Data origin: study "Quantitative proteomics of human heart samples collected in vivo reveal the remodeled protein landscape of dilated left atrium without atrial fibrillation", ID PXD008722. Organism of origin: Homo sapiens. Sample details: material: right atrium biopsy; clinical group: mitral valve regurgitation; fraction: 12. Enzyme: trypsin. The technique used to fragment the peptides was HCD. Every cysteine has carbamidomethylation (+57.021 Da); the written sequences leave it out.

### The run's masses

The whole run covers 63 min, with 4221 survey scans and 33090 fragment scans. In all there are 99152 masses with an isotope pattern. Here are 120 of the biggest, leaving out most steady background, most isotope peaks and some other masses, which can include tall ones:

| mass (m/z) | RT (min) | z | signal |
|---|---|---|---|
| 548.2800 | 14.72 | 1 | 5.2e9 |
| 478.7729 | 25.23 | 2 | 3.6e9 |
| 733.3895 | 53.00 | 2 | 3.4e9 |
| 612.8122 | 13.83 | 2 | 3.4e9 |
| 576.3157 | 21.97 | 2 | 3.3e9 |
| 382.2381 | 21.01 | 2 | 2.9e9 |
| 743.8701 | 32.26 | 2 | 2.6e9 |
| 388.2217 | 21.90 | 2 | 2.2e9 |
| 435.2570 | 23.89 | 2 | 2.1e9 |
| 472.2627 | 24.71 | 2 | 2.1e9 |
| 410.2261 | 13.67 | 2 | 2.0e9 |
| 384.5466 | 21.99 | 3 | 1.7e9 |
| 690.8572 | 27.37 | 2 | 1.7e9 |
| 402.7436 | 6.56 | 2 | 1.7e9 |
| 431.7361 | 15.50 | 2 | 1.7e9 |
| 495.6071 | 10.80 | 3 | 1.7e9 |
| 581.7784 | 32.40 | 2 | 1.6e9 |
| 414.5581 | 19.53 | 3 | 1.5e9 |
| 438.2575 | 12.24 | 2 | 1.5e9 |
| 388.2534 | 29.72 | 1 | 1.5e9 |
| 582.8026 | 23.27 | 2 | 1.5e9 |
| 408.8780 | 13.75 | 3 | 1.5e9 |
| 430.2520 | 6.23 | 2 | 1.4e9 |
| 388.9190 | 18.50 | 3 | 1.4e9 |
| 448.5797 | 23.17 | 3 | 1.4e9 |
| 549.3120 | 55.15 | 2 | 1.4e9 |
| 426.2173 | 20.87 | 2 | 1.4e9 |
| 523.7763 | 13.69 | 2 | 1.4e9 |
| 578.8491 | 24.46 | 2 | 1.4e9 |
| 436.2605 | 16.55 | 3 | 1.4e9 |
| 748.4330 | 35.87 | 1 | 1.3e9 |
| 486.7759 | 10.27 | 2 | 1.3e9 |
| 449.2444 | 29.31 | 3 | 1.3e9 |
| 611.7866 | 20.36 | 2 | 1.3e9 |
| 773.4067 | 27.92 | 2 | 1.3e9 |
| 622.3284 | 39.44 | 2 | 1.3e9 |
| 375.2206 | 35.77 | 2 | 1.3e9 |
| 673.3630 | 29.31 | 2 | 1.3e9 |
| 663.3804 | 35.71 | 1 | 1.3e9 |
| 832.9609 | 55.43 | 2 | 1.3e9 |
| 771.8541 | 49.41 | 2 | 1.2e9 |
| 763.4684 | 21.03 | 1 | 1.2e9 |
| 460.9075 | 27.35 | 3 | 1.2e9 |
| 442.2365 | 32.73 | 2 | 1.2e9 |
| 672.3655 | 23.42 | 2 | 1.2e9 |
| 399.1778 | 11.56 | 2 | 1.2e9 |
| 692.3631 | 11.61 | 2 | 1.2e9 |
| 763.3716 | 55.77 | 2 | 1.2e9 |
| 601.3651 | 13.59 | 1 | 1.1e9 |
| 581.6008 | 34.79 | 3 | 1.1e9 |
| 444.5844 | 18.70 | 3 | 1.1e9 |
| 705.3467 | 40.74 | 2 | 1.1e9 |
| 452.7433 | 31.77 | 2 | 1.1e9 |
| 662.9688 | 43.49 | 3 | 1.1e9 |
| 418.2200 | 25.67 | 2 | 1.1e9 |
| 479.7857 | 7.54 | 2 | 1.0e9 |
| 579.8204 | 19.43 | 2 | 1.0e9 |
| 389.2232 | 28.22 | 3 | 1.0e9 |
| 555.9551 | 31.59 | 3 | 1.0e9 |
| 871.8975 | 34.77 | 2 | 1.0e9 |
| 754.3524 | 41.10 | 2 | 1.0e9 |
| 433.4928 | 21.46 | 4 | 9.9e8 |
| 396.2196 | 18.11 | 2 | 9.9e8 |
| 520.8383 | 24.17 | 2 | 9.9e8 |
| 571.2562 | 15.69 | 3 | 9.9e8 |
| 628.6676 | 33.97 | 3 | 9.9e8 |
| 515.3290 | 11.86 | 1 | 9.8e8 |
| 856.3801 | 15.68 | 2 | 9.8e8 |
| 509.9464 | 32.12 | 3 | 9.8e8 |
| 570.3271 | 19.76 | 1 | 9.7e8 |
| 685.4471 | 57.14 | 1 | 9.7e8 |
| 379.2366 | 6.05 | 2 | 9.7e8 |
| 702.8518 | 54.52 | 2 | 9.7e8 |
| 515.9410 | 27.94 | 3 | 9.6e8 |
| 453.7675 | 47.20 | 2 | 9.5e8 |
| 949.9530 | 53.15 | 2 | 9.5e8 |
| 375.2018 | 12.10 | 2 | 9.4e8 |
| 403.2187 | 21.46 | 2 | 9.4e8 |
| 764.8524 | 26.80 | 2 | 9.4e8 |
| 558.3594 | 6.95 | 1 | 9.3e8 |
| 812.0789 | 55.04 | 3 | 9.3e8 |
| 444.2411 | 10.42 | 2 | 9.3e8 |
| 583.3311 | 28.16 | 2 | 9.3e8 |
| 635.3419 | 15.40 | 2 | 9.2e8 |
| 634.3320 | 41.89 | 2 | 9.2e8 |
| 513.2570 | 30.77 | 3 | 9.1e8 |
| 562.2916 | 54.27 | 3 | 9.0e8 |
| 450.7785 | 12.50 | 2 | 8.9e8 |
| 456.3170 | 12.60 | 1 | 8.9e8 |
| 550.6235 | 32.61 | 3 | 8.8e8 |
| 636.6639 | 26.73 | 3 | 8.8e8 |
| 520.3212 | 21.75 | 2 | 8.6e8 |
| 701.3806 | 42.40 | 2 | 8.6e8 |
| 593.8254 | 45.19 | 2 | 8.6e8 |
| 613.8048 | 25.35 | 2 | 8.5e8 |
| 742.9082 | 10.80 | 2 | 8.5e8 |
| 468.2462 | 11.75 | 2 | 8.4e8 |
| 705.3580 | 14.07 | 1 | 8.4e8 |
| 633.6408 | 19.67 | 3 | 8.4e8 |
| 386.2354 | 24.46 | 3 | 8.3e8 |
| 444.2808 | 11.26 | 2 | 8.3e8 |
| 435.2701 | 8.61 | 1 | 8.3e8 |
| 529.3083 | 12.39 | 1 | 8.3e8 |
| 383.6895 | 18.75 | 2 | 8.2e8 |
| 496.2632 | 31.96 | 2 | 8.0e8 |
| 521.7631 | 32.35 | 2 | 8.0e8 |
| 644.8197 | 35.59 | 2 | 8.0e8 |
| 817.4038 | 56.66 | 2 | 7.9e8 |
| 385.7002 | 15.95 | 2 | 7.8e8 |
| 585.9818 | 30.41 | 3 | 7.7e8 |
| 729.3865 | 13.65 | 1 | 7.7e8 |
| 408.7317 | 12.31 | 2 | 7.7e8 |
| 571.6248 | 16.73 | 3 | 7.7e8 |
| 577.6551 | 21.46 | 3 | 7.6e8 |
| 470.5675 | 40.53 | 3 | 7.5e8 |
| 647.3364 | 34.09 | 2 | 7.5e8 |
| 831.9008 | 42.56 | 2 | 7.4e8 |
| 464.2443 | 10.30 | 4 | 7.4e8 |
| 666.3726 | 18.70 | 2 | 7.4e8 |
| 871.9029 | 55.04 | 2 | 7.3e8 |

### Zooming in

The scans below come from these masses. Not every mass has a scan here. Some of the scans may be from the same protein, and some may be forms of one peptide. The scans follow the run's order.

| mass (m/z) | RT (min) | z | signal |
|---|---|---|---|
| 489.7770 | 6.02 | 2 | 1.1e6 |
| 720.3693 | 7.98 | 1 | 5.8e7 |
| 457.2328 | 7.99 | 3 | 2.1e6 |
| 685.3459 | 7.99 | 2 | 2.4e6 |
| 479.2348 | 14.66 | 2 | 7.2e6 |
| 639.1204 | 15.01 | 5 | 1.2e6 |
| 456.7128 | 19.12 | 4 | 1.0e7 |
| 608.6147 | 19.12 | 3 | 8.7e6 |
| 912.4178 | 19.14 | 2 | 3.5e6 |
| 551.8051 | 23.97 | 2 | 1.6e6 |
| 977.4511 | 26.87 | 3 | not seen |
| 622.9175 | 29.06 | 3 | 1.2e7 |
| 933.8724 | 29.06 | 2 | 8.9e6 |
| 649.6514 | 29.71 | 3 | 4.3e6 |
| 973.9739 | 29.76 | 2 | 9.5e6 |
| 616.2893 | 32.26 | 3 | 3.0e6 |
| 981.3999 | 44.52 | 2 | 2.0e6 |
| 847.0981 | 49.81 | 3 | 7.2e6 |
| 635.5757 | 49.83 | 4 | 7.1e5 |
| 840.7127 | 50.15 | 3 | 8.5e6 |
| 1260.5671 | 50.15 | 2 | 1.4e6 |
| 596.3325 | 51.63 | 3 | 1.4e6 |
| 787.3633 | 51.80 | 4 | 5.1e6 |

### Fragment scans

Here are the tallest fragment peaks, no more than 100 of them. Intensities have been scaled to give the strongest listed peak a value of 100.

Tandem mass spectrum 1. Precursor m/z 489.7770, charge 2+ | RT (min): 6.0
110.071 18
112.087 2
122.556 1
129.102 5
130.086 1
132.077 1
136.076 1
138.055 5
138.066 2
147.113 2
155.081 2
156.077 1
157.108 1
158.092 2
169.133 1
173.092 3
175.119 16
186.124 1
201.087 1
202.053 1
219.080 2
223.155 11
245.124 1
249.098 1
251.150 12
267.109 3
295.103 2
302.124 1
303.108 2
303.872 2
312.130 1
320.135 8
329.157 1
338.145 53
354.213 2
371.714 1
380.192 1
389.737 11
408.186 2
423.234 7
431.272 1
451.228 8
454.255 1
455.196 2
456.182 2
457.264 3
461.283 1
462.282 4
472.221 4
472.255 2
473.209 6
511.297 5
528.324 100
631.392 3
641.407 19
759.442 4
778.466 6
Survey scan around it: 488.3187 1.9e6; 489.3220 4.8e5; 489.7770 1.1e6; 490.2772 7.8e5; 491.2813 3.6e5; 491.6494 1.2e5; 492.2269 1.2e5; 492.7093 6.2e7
Ion assignments: 175.119 [y1 +R], 431.272 [y4 +AGK], 528.324 [y5 +P], 641.407 [y6 +I], 778.466 [y7 +H], 389.737 [y7²⁺], 454.255 [y8²⁺ +E], 201.087 [b2 +AE], 338.145 [b3 +H], 451.228 [b4 +I], 157.108 [y1-H2O], 158.092 [y1-NH3], 511.297 [y5-NH3], 320.135 [b3-H2O], 173.092 [a2], 423.234 [a4], 186.124 [GK internal], 223.155 [HI-CO internal], 249.098 [EH-H2O internal], 251.150 [HI internal], 267.109 [EH internal], 354.213 [PAGK internal], 380.192 [EHI internal], 110.071 [imm H], 112.087 [imm R-NH3]
Possible sequences:
#1 AEHIPAGKR - 99%
Source protein: PDZ and LIM domain protein 5 (PDLIM5, Q96HC4)

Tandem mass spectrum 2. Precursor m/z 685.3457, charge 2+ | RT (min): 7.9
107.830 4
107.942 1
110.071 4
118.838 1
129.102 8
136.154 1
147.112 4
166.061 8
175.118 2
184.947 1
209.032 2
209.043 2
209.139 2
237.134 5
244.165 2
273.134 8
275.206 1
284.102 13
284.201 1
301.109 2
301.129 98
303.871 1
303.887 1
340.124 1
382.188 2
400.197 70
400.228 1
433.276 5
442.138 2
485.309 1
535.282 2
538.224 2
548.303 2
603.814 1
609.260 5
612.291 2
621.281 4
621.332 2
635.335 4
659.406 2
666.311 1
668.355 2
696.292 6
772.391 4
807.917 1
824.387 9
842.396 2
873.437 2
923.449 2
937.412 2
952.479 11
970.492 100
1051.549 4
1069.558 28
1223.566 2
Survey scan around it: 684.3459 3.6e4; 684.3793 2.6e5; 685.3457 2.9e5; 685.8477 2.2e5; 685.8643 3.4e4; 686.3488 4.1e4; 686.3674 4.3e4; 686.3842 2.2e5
Ion assignments: 147.112 [y1 +K], 275.206 [y2 +K], 433.276 [y4 +AS], 548.303 [y5 +D], 635.335 [y6 +S], 772.391 [y7 +H], 873.437 [y8 +T], 970.492 [y9 +P], 1069.558 [y10 +V], 535.282 [y10²⁺], 603.814 [y11²⁺ +H], 301.129 [b2 +YH], 400.197 [b3 +V], 937.412 [b8], 1223.566 [b11 +ASK], 612.291 [b11²⁺], 129.102 [y1-H2O], 952.479 [y9-H2O], 1051.549 [y10-H2O], 382.188 [b3-H2O], 273.134 [a2], 209.139 [HV-CO internal], 237.134 [HV internal], 340.124 [HSD internal], 538.224 [PTHSD internal], 609.260 [PTHSDA internal], 110.071 [imm H]
Possible sequences:
#1 YHVPTHSDASKK - 99%
Source protein: PDZ and LIM domain protein 5 (PDLIM5, Q96HC4)

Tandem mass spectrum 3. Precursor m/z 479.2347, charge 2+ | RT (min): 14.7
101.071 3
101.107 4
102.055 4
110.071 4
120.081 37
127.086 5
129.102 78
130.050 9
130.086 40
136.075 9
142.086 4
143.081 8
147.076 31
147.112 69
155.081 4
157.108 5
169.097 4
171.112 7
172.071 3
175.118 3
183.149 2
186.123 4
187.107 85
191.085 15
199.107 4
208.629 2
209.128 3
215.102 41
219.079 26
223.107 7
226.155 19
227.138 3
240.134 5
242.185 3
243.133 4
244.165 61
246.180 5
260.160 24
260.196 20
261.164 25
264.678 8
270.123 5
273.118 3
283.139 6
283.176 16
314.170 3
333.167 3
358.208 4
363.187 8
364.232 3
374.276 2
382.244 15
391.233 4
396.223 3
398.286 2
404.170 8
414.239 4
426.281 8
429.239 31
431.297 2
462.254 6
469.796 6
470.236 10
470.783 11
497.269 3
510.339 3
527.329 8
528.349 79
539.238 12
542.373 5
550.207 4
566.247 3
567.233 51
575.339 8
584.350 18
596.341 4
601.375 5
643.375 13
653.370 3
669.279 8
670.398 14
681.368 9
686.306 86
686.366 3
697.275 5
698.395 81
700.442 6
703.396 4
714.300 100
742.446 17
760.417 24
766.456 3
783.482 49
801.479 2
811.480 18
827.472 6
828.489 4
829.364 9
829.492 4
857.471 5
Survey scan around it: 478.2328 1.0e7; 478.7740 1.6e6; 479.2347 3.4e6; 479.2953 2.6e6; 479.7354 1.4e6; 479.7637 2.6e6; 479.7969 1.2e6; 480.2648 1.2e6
Ion assignments: 147.112 [y1 +K], 244.165 [y2 +P], 391.233 [y3 +F], 404.170 [b3 +RCS], 567.233 [b4 +Y], 714.300 [b5 +F], 129.102 [y1-H2O], 130.086 [y1-NH3], 226.155 [y2-H2O], 227.138 [y2-NH3], 550.207 [b4-NH3], 697.275 [b5-NH3], 539.238 [a4], 686.306 [a5], 101.107 [imm K], 120.081 [imm F], 136.075 [imm Y]
Possible sequences:
#1 RCSYFPK - 95%
Source protein: Isoform 3 of Malate dehydrogenase, cytoplasmic (MDH1, P40925-3)
Probable second peptide in the scan: DVVDPGKVK (2+, m/z 478.77): 215.102 [b2], 246.180 [y2], 314.170 [b3], 374.276 [y3], 431.297 [y4], 528.349 [y5], 643.375 [y6], 742.446 [y7]

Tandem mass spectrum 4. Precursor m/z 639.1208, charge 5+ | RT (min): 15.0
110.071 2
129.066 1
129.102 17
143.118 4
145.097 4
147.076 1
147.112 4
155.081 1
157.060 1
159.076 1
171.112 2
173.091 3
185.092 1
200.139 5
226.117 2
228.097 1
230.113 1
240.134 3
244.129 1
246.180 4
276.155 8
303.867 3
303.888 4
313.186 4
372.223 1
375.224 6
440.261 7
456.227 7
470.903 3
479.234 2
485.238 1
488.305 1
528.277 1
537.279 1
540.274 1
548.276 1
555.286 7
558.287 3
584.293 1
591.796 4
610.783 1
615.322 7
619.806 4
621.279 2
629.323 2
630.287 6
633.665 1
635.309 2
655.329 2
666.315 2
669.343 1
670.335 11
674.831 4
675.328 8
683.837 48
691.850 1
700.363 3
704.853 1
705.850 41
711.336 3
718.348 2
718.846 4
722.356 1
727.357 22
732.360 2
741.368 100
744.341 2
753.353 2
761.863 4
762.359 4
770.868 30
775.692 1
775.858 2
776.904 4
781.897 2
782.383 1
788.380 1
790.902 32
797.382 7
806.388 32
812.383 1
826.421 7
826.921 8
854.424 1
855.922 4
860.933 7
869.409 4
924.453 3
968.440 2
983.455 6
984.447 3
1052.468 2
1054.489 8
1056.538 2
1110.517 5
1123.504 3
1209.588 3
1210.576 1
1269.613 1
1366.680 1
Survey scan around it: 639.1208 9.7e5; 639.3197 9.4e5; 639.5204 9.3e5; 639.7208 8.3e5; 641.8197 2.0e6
Ion assignments: 147.112 [y1 +K], 246.180 [y2 +V], 440.261 [y4 +GH], 555.286 [y5 +N[+0.9840]], 812.383 [y7 +QE], 869.409 [y8 +G], 983.455 [y9 +N], 1054.489 [y10 +A], 591.796 [y11²⁺ +K], 1269.613 [y12 +S], 635.309 [y12²⁺], 1366.680 [y13 +P], 683.837 [y13²⁺], 456.227 [y13³⁺], 727.357 [y14²⁺ +S], 485.238 [y14³⁺], 770.868 [y15²⁺ +S], 806.388 [y16²⁺ +A], 855.922 [y17²⁺ +V], 173.091 [b2 +TA], 244.129 [b3 +A], 372.223 [b4 +K], 558.287 [b6 +GE], 629.323 [b7 +A], 700.363 [b8 +A], 1056.538 [b11 +AER], 670.335 [b14²⁺ +PGE], 705.850 [b15²⁺ +A], 470.903 [b15³⁺], 741.368 [b16²⁺ +A], 790.902 [b17²⁺ +V], 826.421 [b18²⁺ +A], 129.102 [y1-H2O], 666.315 [y6-H2O], 674.831 [y13-H2O²⁺], 675.328 [y13-NH3²⁺], 718.348 [y14-H2O²⁺], 718.846 [y14-NH3²⁺], 761.863 [y15-H2O²⁺], 762.359 [y15-NH3²⁺], 797.382 [y16-H2O²⁺], 155.081 [b2-H2O], 226.117 [b3-H2O], 540.274 [b6-H2O], 732.360 [b16-H2O²⁺], 781.897 [b17-H2O²⁺], 782.383 [b17-NH3²⁺], 860.933 [b19-H2O²⁺], 145.097 [a2], 143.118 [AV-CO internal], 159.076 [AS internal], 171.112 [AV internal], 185.092 [SP internal], 200.139 [AK internal], 313.186 [PSK internal], 110.071 [imm H], 826.921 [b18²⁺ M+1]
Possible sequences:
#1 TAAKGEAAAERPGEAAVASSPSKANGQEN[+0.9840]GHVK - 98%
Source protein: Myristoylated alanine-rich C-kinase substrate (MARCKS, P29966)

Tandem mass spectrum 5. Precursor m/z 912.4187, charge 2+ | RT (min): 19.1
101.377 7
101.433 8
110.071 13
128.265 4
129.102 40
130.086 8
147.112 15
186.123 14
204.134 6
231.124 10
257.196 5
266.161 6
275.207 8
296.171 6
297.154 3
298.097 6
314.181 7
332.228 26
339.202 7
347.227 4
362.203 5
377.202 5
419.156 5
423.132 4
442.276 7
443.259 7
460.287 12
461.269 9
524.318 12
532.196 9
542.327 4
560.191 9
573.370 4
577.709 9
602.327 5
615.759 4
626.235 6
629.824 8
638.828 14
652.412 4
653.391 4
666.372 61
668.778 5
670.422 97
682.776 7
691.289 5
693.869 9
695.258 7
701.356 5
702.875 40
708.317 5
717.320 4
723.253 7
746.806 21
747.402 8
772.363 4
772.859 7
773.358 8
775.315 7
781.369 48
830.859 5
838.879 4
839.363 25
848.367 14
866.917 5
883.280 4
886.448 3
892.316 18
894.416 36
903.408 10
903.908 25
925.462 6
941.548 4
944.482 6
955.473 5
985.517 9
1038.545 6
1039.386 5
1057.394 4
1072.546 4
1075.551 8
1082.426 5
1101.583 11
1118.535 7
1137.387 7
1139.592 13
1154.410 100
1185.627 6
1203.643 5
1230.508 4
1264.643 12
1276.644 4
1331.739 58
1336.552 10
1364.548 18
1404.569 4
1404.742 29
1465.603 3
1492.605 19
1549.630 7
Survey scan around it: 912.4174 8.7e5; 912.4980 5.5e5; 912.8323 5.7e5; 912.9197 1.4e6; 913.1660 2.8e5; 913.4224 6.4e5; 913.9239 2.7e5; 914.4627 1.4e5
Ion assignments: 147.112 [y1 +K], 275.207 [y2 +K], 332.228 [y3 +G], 460.287 [y4 +Q], 573.370 [y5 +L], 670.422 [y6 +P], 941.548 [y8 +RD], 1101.583 [y9 +C], 1264.643 [y10 +Y], 701.356 [y11²⁺ +H], 781.369 [y12²⁺ +C], 838.879 [y13²⁺ +D], 423.132 [b3 +FDC], 560.191 [b4 +H], 723.253 [b5 +Y], 883.280 [b6 +C], 1039.386 [b7 +R], 1154.410 [b8 +D], 577.709 [b8²⁺], 626.235 [b9²⁺ +P], 1364.548 [b10 +L], 682.776 [b10²⁺], 1492.605 [b11 +Q], 746.806 [b11²⁺], 1549.630 [b12 +G], 775.315 [b12²⁺], 839.363 [b13²⁺ +K], 129.102 [y1-H2O], 130.086 [y1-NH3], 257.196 [y2-H2O], 442.276 [y4-H2O], 443.259 [y4-NH3], 653.391 [y6-NH3], 772.363 [y12-H2O²⁺], 772.859 [y12-NH3²⁺], 1137.387 [b8-NH3], 532.196 [a4], 695.258 [a5], 1336.552 [a10], 903.408 [p-H2O²⁺], 903.908 [p-NH3²⁺], 186.123 [GK internal], 298.097 [CH internal], 314.181 [QGK internal], 339.202 [PLQ internal], 524.318 [PLQGK internal], 110.071 [imm H], 773.358 [y12-NH3²⁺ M+1]
Possible sequences:
#1 FDCHYCRDPLQGKK - 99%
Source protein: Isoform 5 of Four and a half LIM domains protein 1 (FHL1, Q13642-5) (or a close relative)

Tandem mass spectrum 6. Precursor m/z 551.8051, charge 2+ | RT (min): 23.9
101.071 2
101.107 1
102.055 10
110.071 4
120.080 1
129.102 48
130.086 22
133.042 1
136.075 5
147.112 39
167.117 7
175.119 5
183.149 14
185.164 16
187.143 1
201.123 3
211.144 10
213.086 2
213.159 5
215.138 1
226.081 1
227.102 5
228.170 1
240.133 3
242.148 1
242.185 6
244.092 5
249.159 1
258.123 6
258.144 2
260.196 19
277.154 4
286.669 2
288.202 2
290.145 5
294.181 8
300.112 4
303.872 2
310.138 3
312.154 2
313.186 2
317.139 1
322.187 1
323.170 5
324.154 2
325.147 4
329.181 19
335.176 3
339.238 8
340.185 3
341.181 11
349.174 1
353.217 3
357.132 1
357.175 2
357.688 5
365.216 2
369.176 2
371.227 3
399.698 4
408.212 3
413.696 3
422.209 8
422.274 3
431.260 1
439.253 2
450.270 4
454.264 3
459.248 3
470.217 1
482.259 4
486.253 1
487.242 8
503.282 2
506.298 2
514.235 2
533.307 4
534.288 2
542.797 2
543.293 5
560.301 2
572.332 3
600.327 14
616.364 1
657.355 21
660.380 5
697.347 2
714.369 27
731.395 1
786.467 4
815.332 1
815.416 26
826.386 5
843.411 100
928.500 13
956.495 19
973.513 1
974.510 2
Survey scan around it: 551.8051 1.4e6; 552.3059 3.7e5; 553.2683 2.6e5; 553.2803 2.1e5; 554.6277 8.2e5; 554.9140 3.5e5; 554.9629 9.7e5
Ion assignments: 147.112 [y1 +K], 260.196 [y2 +I], 503.282 [y4 +NE], 616.364 [y5 +L], 786.467 [y7 +GI], 317.139 [b2 +CR], 487.242 [b4 +GI], 600.327 [b5 +L], 714.369 [b6 +N], 357.688 [b6²⁺], 843.411 [b7 +E], 422.209 [b7²⁺], 956.495 [b8 +I], 129.102 [y1-H2O], 130.086 [y1-NH3], 242.185 [y2-H2O], 371.227 [y3-H2O], 486.253 [y4-NH3], 300.112 [b2-NH3], 357.132 [b3-NH3], 470.217 [b4-NH3], 697.347 [b6-NH3], 349.174 [b6-NH3²⁺], 826.386 [b7-NH3], 413.696 [b7-NH3²⁺], 133.042 [a1], 459.248 [a4], 572.332 [a5], 815.416 [a7], 928.500 [a8], 542.797 [p-H2O²⁺], 543.293 [p-NH3²⁺], 226.081 [NE-H2O internal], 244.092 [NE internal], 357.175 [LNE internal], 101.107 [imm K], 102.055 [imm E]
Possible sequences:
#1 CRGILNEIK - 99%
Source protein: Complement component C8 beta chain (C8B, P07358)

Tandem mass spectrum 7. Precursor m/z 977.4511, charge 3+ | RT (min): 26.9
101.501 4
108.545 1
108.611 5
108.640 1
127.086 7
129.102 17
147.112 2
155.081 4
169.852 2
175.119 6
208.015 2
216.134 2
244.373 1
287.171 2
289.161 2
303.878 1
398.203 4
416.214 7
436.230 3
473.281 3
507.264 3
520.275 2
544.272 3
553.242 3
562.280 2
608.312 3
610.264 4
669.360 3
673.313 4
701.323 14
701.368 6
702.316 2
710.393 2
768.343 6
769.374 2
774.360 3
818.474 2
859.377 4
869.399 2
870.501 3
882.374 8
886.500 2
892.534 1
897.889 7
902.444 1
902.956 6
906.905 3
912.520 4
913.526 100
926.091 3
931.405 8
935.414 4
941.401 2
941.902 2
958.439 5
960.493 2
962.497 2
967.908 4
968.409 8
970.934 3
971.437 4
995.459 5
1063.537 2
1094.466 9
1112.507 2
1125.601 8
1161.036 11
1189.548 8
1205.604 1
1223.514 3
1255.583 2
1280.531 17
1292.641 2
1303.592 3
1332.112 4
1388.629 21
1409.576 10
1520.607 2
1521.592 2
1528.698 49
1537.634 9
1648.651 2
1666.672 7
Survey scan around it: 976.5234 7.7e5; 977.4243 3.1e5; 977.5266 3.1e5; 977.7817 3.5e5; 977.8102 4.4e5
Ion assignments: 175.119 [y1 +R], 906.905 [y19²⁺], 935.414 [y20²⁺ +G], 970.934 [y21²⁺ +A], 1112.507 [y24²⁺ +P[+15.9949]GL], 1161.036 [y25²⁺ +P], 1189.548 [y26²⁺ +G], 1303.592 [y28²⁺ +PM], 1332.112 [y29²⁺ +G], 1388.629 [y30²⁺ +P[+15.9949]], 926.091 [y30³⁺], 958.439 [y31³⁺ +P], 155.081 [b2 +GP], 553.242 [b6], 610.264 [b7 +G], 127.086 [a2], 971.437 [p-H2O³⁺]
Possible sequences:
#1 GPP[+15.9949]GPMGPP[+15.9949]GLAGPP[+15.9949]GESGREGAP[+15.9949]GAEGSP[+15.9949]GR - 25%
#2 GPP[+15.9949]GPMGPP[+15.9949]GLAGP[+15.9949]P[+15.9949]GESGREGAP[+15.9949]GAEGSPGR - 10%
Too few site-determining ions to place the modification firmly.
Source protein: Collagen alpha-1(I) chain (COL1A1, P02452), if the peptide is right

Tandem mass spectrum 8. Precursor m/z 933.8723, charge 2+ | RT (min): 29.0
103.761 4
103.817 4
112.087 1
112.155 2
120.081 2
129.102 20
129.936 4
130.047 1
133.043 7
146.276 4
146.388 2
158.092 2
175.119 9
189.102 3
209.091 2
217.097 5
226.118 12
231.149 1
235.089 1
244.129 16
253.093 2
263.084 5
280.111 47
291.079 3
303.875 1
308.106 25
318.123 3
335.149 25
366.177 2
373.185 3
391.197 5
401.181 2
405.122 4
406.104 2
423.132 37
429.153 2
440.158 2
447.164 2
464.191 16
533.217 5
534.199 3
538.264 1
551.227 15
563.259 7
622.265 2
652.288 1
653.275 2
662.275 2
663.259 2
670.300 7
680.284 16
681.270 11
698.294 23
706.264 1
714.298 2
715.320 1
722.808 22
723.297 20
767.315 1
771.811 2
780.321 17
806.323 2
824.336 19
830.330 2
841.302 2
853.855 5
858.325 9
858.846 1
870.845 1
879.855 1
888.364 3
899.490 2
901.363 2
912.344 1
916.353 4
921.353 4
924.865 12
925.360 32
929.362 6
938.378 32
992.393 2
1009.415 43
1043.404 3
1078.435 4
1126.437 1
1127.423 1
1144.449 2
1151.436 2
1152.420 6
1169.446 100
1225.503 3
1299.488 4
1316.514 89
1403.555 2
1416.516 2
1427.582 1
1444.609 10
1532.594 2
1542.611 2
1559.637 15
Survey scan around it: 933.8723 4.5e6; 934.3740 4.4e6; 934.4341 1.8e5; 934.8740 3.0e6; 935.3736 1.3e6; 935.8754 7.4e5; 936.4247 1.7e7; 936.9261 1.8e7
Ion assignments: 175.119 [y1 +R], 335.149 [y2 +C], 464.191 [y3 +E], 563.259 [y4 +V], 824.336 [y6 +TC], 938.378 [y7 +N], 1009.415 [y8 +A], 1169.446 [y9 +C], 1316.514 [y10 +F], 1444.609 [y11 +K], 722.808 [y11²⁺], 1559.637 [y12 +D], 780.321 [y12²⁺], 853.855 [y13²⁺ +F], 308.106 [b2 +CF], 423.132 [b3 +D], 551.227 [b4 +K], 698.294 [b5 +F], 858.325 [b6 +C], 929.362 [b7 +A], 1043.404 [b8 +N], 1144.449 [b9 +T], 1403.555 [b11 +CV], 1532.594 [b12 +E], 158.092 [y1-NH3], 318.123 [y2-NH3], 447.164 [y3-NH3], 706.264 [y5-NH3], 806.323 [y6-H2O], 921.353 [y7-NH3], 992.393 [y8-NH3], 1151.436 [y9-H2O], 1152.420 [y9-NH3], 1299.488 [y10-NH3], 1427.582 [y11-NH3], 714.298 [y11-NH3²⁺], 1542.611 [y12-NH3], 771.811 [y12-NH3²⁺], 405.122 [b3-H2O], 533.217 [b4-H2O], 534.199 [b4-NH3], 680.284 [b5-H2O], 681.270 [b5-NH3], 841.302 [b6-NH3], 912.344 [b7-NH3], 1126.437 [b9-H2O], 1127.423 [b9-NH3], 133.043 [a1], 280.111 [a2], 670.300 [a5], 830.330 [a6], 901.363 [a7], 924.865 [p-H2O²⁺], 925.360 [p-NH3²⁺], 244.129 [DK internal], 391.197 [FDK internal], 538.264 [FDKF internal], 112.087 [imm R-NH3], 120.081 [imm F]
Possible sequences:
#1 CFDKFCANTCVECR - 99%
Source protein: Isoform 5 of Four and a half LIM domains protein 1 (FHL1, Q13642-5) (or a close relative)

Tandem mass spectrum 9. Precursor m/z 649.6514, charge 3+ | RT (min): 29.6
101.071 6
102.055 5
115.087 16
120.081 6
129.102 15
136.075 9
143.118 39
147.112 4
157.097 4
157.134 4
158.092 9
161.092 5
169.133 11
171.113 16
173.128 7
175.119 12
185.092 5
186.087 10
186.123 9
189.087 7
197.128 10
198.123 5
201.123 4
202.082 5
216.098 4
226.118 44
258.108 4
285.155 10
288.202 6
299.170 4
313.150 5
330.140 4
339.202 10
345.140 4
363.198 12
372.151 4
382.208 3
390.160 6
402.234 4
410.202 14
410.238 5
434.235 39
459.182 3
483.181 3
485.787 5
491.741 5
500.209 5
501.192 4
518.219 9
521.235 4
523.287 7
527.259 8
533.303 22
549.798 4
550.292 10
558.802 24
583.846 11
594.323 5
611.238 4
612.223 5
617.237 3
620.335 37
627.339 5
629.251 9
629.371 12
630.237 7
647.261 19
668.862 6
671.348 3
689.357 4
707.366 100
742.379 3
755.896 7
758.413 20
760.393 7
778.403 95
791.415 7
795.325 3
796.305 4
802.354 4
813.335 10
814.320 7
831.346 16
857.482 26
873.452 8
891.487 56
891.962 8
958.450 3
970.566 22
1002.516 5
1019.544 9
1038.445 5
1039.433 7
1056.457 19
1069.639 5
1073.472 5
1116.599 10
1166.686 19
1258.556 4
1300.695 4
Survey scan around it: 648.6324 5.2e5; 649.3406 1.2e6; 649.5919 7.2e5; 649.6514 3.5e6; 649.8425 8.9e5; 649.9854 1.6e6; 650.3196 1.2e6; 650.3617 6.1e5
Ion assignments: 175.119 [y1 +R], 363.198 [y3 +ST], 434.235 [y4 +A], 533.303 [y5 +V], 620.335 [y6 +S], 707.366 [y7 +S], 778.403 [y8 +A], 891.487 [y9 +L], 1019.544 [y10 +Q], 1116.599 [y11 +P], 558.802 [y11²⁺], 189.087 [b2 +TS], 390.160 [b4 +NS], 518.219 [b5 +Q], 647.261 [b6 +E], 831.346 [b8 +PS], 1056.457 [b10 +PQ], 158.092 [y1-NH3], 689.357 [y7-H2O], 760.393 [y8-H2O], 1002.516 [y10-NH3], 549.798 [y11-H2O²⁺], 550.292 [y11-NH3²⁺], 372.151 [b4-H2O], 500.209 [b5-H2O], 501.192 [b5-NH3], 629.251 [b6-H2O], 630.237 [b6-NH3], 813.335 [b8-H2O], 814.320 [b8-NH3], 1038.445 [b10-H2O], 1039.433 [b10-NH3], 161.092 [a2], 143.118 [VA-CO internal], 157.097 [PS-CO internal], 171.113 [VA internal], 185.092 [PS internal], 198.123 [PQ-CO internal], 202.082 [SN internal], 216.098 [SQ internal], 226.118 [PQ internal], 258.108 [QE internal], 313.150 [SPQ internal], 330.140 [NSQ internal], 339.202 [PQL internal], 345.140 [SQE internal], 410.202 [PSPQ internal], 410.238 [PQLA internal], 459.182 [NSQE internal], 523.287 [PSPQL internal], 594.323 [PSPQLA internal], 101.071 [imm Q], 102.055 [imm E]
Possible sequences:
#1 TSNSQEPSPQLASSVASTR - 99%
Source protein: a variant or close relative of PDZ and LIM domain protein 5 (PDLIM5, Q96HC4)

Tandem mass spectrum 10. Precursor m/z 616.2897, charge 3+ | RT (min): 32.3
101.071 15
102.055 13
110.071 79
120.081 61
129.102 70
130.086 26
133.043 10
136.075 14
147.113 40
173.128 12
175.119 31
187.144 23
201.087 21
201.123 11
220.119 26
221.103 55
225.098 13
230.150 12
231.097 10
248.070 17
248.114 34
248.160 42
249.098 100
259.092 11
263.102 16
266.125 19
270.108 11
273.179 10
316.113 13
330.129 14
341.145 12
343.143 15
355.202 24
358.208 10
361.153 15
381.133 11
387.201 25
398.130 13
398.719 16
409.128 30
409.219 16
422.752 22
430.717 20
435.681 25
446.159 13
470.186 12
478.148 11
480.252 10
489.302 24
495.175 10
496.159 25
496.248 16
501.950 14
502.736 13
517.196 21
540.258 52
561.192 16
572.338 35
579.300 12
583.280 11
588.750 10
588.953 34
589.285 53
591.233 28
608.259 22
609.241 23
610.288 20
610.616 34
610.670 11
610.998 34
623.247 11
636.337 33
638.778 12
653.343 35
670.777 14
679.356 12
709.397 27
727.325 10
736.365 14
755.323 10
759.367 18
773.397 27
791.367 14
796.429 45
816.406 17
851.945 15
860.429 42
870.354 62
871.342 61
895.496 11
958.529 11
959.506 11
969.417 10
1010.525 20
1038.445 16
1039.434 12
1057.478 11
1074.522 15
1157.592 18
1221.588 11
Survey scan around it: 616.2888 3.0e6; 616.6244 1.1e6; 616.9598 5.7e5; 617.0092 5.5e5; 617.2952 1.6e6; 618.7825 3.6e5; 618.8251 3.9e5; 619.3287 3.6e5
Ion assignments: 147.113 [y1 +K], 248.160 [y2 +T], 489.302 [y4 +LQ], 636.337 [y5 +M[+15.9949]], 773.397 [y6 +H], 387.201 [y6²⁺], 860.429 [y7 +S], 430.717 [y7²⁺], 480.252 [y8²⁺ +V], 1074.522 [y9 +D], 1221.588 [y10 +F], 791.367 [y13²⁺ +CSL], 266.125 [b2 +QH], 129.102 [y1-H2O], 130.086 [y1-NH3], 230.150 [y2-H2O], 358.208 [y3-H2O], 572.338 [y5-CH4SO], 709.397 [y6-CH4SO], 355.202 [y6-CH4SO²⁺], 796.429 [y7-CH4SO], 398.719 [y7-CH4SO²⁺], 895.496 [y8-CH4SO], 1010.525 [y9-CH4SO], 1157.592 [y10-CH4SO], 248.114 [b2-H2O], 249.098 [b2-NH3], 409.128 [b3-NH3], 495.175 [b4-H2O], 496.159 [b4-NH3], 608.259 [b5-H2O], 609.241 [b5-NH3], 755.323 [b6-H2O], 870.354 [b7-H2O], 871.342 [b7-NH3], 435.681 [b7-H2O²⁺], 969.417 [b8-H2O], 670.777 [b11-H2O²⁺], 727.325 [b12-H2O²⁺], 101.071 [a1], 610.288 [p-H2O³⁺], 610.616 [p-NH3³⁺], 173.128 [SL-CO internal], 201.123 [SL internal], 225.098 [SH internal], 248.070 [CS internal], 263.102 [FD internal], 343.143 [CSL-H2O internal], 361.153 [CSL internal], 110.071 [imm H], 120.081 [imm F], 133.043 [imm C(cam)]
Possible sequences:
#1 QHCSLFDVSHM[+15.9949]LQTK - 99%
Source protein: Aminomethyltransferase, mitochondrial (AMT, P48728)

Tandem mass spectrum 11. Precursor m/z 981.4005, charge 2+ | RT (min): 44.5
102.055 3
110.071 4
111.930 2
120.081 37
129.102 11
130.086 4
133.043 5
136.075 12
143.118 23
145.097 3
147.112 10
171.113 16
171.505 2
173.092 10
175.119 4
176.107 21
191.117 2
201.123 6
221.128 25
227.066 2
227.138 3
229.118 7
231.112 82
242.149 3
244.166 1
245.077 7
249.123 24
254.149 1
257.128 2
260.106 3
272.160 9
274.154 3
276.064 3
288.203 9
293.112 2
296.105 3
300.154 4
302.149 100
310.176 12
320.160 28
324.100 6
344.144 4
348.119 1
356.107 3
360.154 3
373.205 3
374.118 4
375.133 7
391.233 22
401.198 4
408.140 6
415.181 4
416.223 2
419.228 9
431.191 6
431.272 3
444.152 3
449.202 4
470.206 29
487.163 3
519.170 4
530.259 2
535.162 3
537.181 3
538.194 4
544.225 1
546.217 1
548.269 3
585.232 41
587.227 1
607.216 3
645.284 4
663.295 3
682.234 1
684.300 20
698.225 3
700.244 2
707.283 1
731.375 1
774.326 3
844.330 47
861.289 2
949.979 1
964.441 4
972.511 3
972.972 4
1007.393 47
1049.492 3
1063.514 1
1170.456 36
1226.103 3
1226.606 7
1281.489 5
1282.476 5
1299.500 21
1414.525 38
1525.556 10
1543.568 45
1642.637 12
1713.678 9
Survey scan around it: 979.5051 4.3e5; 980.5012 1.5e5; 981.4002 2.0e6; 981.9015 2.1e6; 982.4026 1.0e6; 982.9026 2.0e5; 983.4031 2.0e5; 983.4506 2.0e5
Ion assignments: 147.112 [y1 +K], 310.176 [y2 +Y], 470.206 [y3 +C], 585.232 [y4 +D], 684.300 [y5 +V], 844.330 [y6 +C], 1007.393 [y7 +Y], 1170.456 [y8 +Y], 1299.500 [y9 +Q[+0.9840]], 1414.525 [y10 +D], 1543.568 [y11 +E], 1642.637 [y12 +V], 1713.678 [y13 +A], 249.123 [b2 +FT], 320.160 [b3 +A], 419.228 [b4 +V], 548.269 [b5 +E], 663.295 [b6 +D], 129.102 [y1-H2O], 130.086 [y1-NH3], 1281.489 [y9-H2O], 1282.476 [y9-NH3], 1525.556 [y11-H2O], 231.112 [b2-H2O], 302.149 [b3-H2O], 530.259 [b5-H2O], 645.284 [b6-H2O], 774.326 [b7-H2O], 221.128 [a2], 391.233 [a4], 143.118 [AV-CO internal], 145.097 [TA-CO internal], 171.113 [AV internal], 173.092 [TA internal], 201.123 [VE-CO internal], 227.066 [ED-H2O internal], 229.118 [VE internal], 245.077 [ED internal], 254.149 [TAV-H2O internal], 260.106 [CV internal], 272.160 [TAV internal], 276.064 [DC internal], 293.112 [Q[+0.9840]Y internal], 296.105 [YC-CO internal], 300.154 [AVE internal], 324.100 [YC internal], 344.144 [VED internal], 356.107 [EDQ[+0.9840]-H2O internal], 374.118 [EDQ[+0.9840] internal], 375.133 [CVD internal], 408.140 [DQ[+0.9840]Y internal], 415.181 [AVED internal], 487.163 [YYC internal], 535.162 [CVDC internal], 537.181 [EDQ[+0.9840]Y internal], 538.194 [YCVD internal], 102.055 [imm E], 120.081 [imm F], 133.043 [imm C(cam)], 136.075 [imm Y]
Possible sequences:
#1 FTAVEDQ[+0.9840]YYCVDCYK - 99%
Source protein: Isoform 5 of Four and a half LIM domains protein 1 (FHL1, Q13642-5) (or a close relative)

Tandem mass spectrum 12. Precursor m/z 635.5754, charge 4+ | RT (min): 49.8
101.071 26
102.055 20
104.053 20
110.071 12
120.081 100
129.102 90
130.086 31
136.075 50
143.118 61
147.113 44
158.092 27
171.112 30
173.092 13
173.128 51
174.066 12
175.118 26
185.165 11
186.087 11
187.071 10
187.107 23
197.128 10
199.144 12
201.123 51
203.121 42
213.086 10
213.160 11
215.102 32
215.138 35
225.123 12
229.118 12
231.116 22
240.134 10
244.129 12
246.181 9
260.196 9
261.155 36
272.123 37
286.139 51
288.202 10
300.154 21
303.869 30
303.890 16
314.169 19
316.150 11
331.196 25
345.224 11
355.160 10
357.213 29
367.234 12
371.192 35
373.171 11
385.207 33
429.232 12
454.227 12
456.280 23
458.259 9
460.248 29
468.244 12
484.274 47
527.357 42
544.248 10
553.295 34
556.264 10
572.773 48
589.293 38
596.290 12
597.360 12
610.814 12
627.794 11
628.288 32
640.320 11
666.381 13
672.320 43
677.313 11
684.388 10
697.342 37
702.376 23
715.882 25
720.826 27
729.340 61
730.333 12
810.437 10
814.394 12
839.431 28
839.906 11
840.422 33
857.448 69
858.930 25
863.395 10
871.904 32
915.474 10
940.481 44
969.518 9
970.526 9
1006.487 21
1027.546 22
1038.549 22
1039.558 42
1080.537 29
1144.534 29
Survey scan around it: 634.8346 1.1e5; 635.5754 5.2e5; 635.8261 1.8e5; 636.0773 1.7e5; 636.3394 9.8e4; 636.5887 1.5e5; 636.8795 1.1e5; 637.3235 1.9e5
Ion assignments: 147.113 [y1 +K], 261.155 [y2 +N], 460.248 [y4 +AQ], 589.293 [y5 +E], 702.376 [y6 +L], 839.431 [y7 +H], 940.481 [y8 +T], 314.169 [y8³⁺], 1144.534 [y10 +GM[+15.9949]], 572.773 [y10²⁺], 672.320 [y12²⁺ +AQ], 729.340 [y13²⁺ +N], 814.394 [y15²⁺ +GI], 871.904 [y16²⁺ +D], 171.112 [b2 +IG], 286.139 [b3 +D], 385.207 [b4 +V], 484.274 [b5 +V], 597.360 [b6 +L], 684.388 [b7 +S], 969.518 [b10 +IDG], 129.102 [y1-H2O], 130.086 [y1-NH3], 244.129 [y2-NH3], 1080.537 [y10-CH4SO], 627.794 [y11-H2O²⁺], 628.288 [y11-NH3²⁺], 640.320 [y12-CH4SO²⁺], 697.342 [y13-CH4SO²⁺], 720.826 [y13-NH3²⁺], 839.906 [y16-CH4SO²⁺], 863.395 [y16-NH3²⁺], 666.381 [b7-H2O], 143.118 [a2], 357.213 [a4], 456.280 [a5], 272.123 [GDV internal], 316.150 [SID internal], 371.192 [GDVV internal], 373.171 [SIDG internal], 429.232 [LSID internal], 101.071 [imm Q], 102.055 [imm E], 104.053 [imm M], 110.071 [imm H], 970.526 [b10 M+1]
Possible sequences:
#1 IGDVVLSIDGINAQGM[+15.9949]THLEAQNK - 99%
Source protein: PDZ and LIM domain protein 5 (PDLIM5, Q96HC4)

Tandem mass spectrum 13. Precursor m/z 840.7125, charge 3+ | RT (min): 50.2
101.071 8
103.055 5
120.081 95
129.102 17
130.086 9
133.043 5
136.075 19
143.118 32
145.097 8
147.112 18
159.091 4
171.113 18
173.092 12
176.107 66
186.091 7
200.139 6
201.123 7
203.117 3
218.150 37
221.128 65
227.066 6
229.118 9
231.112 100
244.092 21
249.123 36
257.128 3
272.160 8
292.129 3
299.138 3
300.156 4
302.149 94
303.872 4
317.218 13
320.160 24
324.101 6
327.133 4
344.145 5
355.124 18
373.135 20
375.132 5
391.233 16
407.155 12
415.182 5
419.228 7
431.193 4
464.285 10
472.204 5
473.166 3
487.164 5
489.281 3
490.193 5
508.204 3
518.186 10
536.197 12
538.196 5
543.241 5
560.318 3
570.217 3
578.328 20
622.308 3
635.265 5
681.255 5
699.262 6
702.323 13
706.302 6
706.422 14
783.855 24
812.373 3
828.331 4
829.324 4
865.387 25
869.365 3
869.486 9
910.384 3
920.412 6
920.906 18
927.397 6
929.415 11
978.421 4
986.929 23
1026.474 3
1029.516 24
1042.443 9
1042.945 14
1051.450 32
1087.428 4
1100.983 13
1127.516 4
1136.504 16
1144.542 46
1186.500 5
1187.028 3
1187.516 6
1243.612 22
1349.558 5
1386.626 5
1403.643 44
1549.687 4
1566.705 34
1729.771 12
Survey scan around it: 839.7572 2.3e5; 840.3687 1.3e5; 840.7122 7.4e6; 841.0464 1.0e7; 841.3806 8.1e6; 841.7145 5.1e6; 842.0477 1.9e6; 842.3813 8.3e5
Relative to scan 11, this peptide measures about 558.33 Da heavier. Shared peaks include that scan's b2, b3, b4 and y1.
Ion assignments: 147.112 [y1 +K], 218.150 [y2 +A], 317.218 [y3 +V], 464.285 [y4 +F], 578.328 [y5 +N], 706.422 [y6 +K], 869.486 [y7 +Y], 1029.516 [y8 +C], 1144.542 [y9 +D], 1243.612 [y10 +V], 622.308 [y10²⁺], 1403.643 [y11 +C], 702.323 [y11²⁺], 1566.705 [y12 +Y], 783.855 [y12²⁺], 1729.771 [y13 +Y], 865.387 [y13²⁺], 929.415 [y14²⁺ +Q], 986.929 [y15²⁺ +D], 1051.450 [y16²⁺ +E], 1100.983 [y17²⁺ +V], 1136.504 [y18²⁺ +A], 1187.028 [y19²⁺ +T], 249.123 [b2 +FT], 320.160 [b3 +A], 419.228 [b4 +V], 1187.516 [b19²⁺], 129.102 [y1-H2O], 130.086 [y1-NH3], 200.139 [y2-H2O], 201.123 [y2-NH3], 1127.516 [y9-NH3], 1386.626 [y11-NH3], 1549.687 [y12-NH3], 920.412 [y14-H2O²⁺], 920.906 [y14-NH3²⁺], 978.421 [y15-NH3²⁺], 1042.443 [y16-H2O²⁺], 1042.945 [y16-NH3²⁺], 231.112 [b2-H2O], 302.149 [b3-H2O], 221.128 [a2], 391.233 [a4], 143.118 [AV-CO internal], 145.097 [TA-CO internal], 171.113 [AV internal], 173.092 [TA internal], 229.118 [VE internal], 244.092 [DQ internal], 272.160 [TAV internal], 292.129 [QY internal], 299.138 [YY-CO internal], 300.156 [AVE internal], 324.101 [YC internal], 327.133 [YY internal], 344.145 [VED internal], 355.124 [EDQ-H2O internal], 373.135 [EDQ internal], 375.132 [CVD internal], 407.155 [DQY internal], 415.182 [AVED internal], 472.204 [VEDQ internal], 487.164 [YYC internal], 489.281 [KNFV internal], 536.197 [EDQY internal], 538.196 [YCVD internal], 570.217 [DQYY internal], 101.071 [imm Q], 120.081 [imm F], 133.043 [imm C(cam)], 136.075 [imm Y]
Possible sequences:
#1 FTAVEDQYYCVDCYKNFVAK - 99%
Source protein: Isoform 5 of Four and a half LIM domains protein 1 (FHL1, Q13642-5) (or a close relative)

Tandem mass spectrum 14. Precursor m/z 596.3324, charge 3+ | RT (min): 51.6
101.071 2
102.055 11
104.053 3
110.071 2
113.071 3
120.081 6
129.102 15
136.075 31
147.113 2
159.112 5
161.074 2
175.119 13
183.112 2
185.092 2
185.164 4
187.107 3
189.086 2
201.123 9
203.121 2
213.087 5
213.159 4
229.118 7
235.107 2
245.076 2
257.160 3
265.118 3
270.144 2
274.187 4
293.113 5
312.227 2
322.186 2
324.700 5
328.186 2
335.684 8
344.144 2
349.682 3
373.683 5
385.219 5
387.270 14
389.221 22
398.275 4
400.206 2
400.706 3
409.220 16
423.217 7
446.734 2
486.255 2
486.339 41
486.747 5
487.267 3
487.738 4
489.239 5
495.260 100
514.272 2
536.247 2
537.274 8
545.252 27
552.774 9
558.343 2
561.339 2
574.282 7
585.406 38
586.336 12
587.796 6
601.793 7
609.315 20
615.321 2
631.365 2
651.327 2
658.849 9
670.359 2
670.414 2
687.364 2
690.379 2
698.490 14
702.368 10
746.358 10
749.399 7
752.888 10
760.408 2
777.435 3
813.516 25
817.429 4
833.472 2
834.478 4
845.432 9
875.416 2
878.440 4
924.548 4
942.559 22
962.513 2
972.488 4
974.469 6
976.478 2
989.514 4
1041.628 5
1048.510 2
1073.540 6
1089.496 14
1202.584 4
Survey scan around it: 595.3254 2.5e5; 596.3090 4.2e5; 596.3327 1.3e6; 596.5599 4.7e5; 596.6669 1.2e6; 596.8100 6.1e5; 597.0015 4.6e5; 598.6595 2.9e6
Ion assignments: 175.119 [y1 +R], 274.187 [y2 +V], 387.270 [y3 +L], 486.339 [y4 +V], 585.406 [y5 +V], 698.490 [y6 +L], 813.516 [y7 +D], 942.559 [y8 +E], 1041.628 [y9 +V], 514.272 [b4], 615.321 [b5 +T], 746.358 [b6 +M], 373.683 [b6²⁺], 845.432 [b7 +V], 423.217 [b7²⁺], 974.469 [b8 +E], 487.738 [b8²⁺], 1089.496 [b9 +D], 545.252 [b9²⁺], 1202.584 [b10 +L], 601.793 [b10²⁺], 651.327 [b11²⁺ +V], 257.160 [y2-NH3], 924.548 [y8-H2O], 113.071 [b2-H2O²⁺], 536.247 [b9-H2O²⁺], 817.429 [a7], 312.227 [LVV internal], 328.186 [DLV internal], 344.144 [VED internal], 102.055 [imm E], 104.053 [imm M]
Possible sequences:
#1 NKRDTMVEDLVVLVR - 99%
Source protein: Complement component C8 beta chain (C8B, P07358)

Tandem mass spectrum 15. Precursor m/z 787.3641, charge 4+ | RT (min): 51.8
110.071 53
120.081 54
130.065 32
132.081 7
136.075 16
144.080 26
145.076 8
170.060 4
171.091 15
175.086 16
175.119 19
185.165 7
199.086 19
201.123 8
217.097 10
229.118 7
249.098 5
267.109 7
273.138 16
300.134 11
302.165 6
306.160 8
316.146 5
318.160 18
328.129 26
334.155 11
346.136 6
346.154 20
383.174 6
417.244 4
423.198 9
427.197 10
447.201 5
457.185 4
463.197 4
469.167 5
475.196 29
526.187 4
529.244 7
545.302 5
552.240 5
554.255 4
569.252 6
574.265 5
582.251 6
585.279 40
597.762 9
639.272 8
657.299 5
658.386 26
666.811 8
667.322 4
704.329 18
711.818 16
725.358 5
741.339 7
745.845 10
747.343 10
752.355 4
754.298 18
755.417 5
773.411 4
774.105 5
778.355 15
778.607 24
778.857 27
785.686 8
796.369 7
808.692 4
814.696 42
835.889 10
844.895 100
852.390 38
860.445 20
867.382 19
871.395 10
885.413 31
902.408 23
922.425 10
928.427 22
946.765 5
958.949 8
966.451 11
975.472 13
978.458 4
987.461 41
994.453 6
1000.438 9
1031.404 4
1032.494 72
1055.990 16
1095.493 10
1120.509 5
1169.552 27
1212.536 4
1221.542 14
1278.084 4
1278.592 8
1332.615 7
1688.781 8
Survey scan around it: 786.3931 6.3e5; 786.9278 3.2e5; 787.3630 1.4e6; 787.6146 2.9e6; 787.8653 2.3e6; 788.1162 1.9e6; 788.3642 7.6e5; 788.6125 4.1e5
Ion assignments: none
Possible sequences: no reliable match

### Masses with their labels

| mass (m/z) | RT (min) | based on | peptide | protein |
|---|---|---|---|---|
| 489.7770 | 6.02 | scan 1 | AEHIPAGKR | PDLIM5 |
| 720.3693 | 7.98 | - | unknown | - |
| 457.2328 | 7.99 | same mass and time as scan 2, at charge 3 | YHVPTHSDASKK | PDLIM5 |
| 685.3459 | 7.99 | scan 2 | YHVPTHSDASKK | PDLIM5 |
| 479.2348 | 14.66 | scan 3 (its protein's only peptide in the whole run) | RCSYFPK | MDH1 (rests on one peptide) |
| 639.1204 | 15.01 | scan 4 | TAAKGEAAAERPGEAAVASSPSKANGQEN[+0.9840]GHVK | MARCKS |
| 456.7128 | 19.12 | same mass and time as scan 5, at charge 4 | FDCHYCRDPLQGKK | FHL1 (or a close relative) |
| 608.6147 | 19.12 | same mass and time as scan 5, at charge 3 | FDCHYCRDPLQGKK | FHL1 (or a close relative) |
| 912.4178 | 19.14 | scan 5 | FDCHYCRDPLQGKK | FHL1 (or a close relative) |
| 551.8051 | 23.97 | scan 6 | CRGILNEIK | C8B |
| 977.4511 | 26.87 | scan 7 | GPP[+15.9949]GPMGPP[+15.9949]GLAGPP[+15.9949]GESGREGAP[+15.9949]GAEGSP[+15.9949]GR (only a guess) | COL1A1, if the peptide is right |
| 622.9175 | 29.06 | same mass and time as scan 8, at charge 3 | CFDKFCANTCVECR | FHL1 (or a close relative) |
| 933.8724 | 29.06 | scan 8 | CFDKFCANTCVECR | FHL1 (or a close relative) |
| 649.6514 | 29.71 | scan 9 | TSNSQEPSPQLASSVASTR | a variant or close relative of PDLIM5 |
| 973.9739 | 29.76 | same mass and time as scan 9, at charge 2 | TSNSQEPSPQLASSVASTR | a variant or close relative of PDLIM5 |
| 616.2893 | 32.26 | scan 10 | QHCSLFDVSHM[+15.9949]LQTK | AMT |
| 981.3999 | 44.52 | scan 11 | FTAVEDQ[+0.9840]YYCVDCYK | FHL1 (or a close relative) |
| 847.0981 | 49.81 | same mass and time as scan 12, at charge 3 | IGDVVLSIDGINAQGM[+15.9949]THLEAQNK | PDLIM5 |
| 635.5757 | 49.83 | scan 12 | IGDVVLSIDGINAQGM[+15.9949]THLEAQNK | PDLIM5 |
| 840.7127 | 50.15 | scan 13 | FTAVEDQYYCVDCYKNFVAK | FHL1 (or a close relative) |
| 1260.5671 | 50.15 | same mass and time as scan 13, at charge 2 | FTAVEDQYYCVDCYKNFVAK | FHL1 (or a close relative) |
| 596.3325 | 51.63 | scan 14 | NKRDTMVEDLVVLVR | C8B |
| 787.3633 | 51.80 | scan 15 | unknown | - |

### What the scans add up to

- Scans 1, 2, 9 and 12: 4 peptides of PDZ and LIM domain protein 5 (PDLIM5, Q96HC4) or of its close relatives.
- Scans 5, 8, 11 and 13: 4 peptides of Isoform 5 of Four and a half LIM domains protein 1 (FHL1, Q13642-5). These scans cover residues 21-34, 47-60 and 216-235 of its 296 residues. Each could also come from a close relative.
- Scans 6 and 14: 2 peptides of Complement component C8 beta chain (C8B, P07358). These scans cover residues 403-411 and 414-428 of its 591 residues.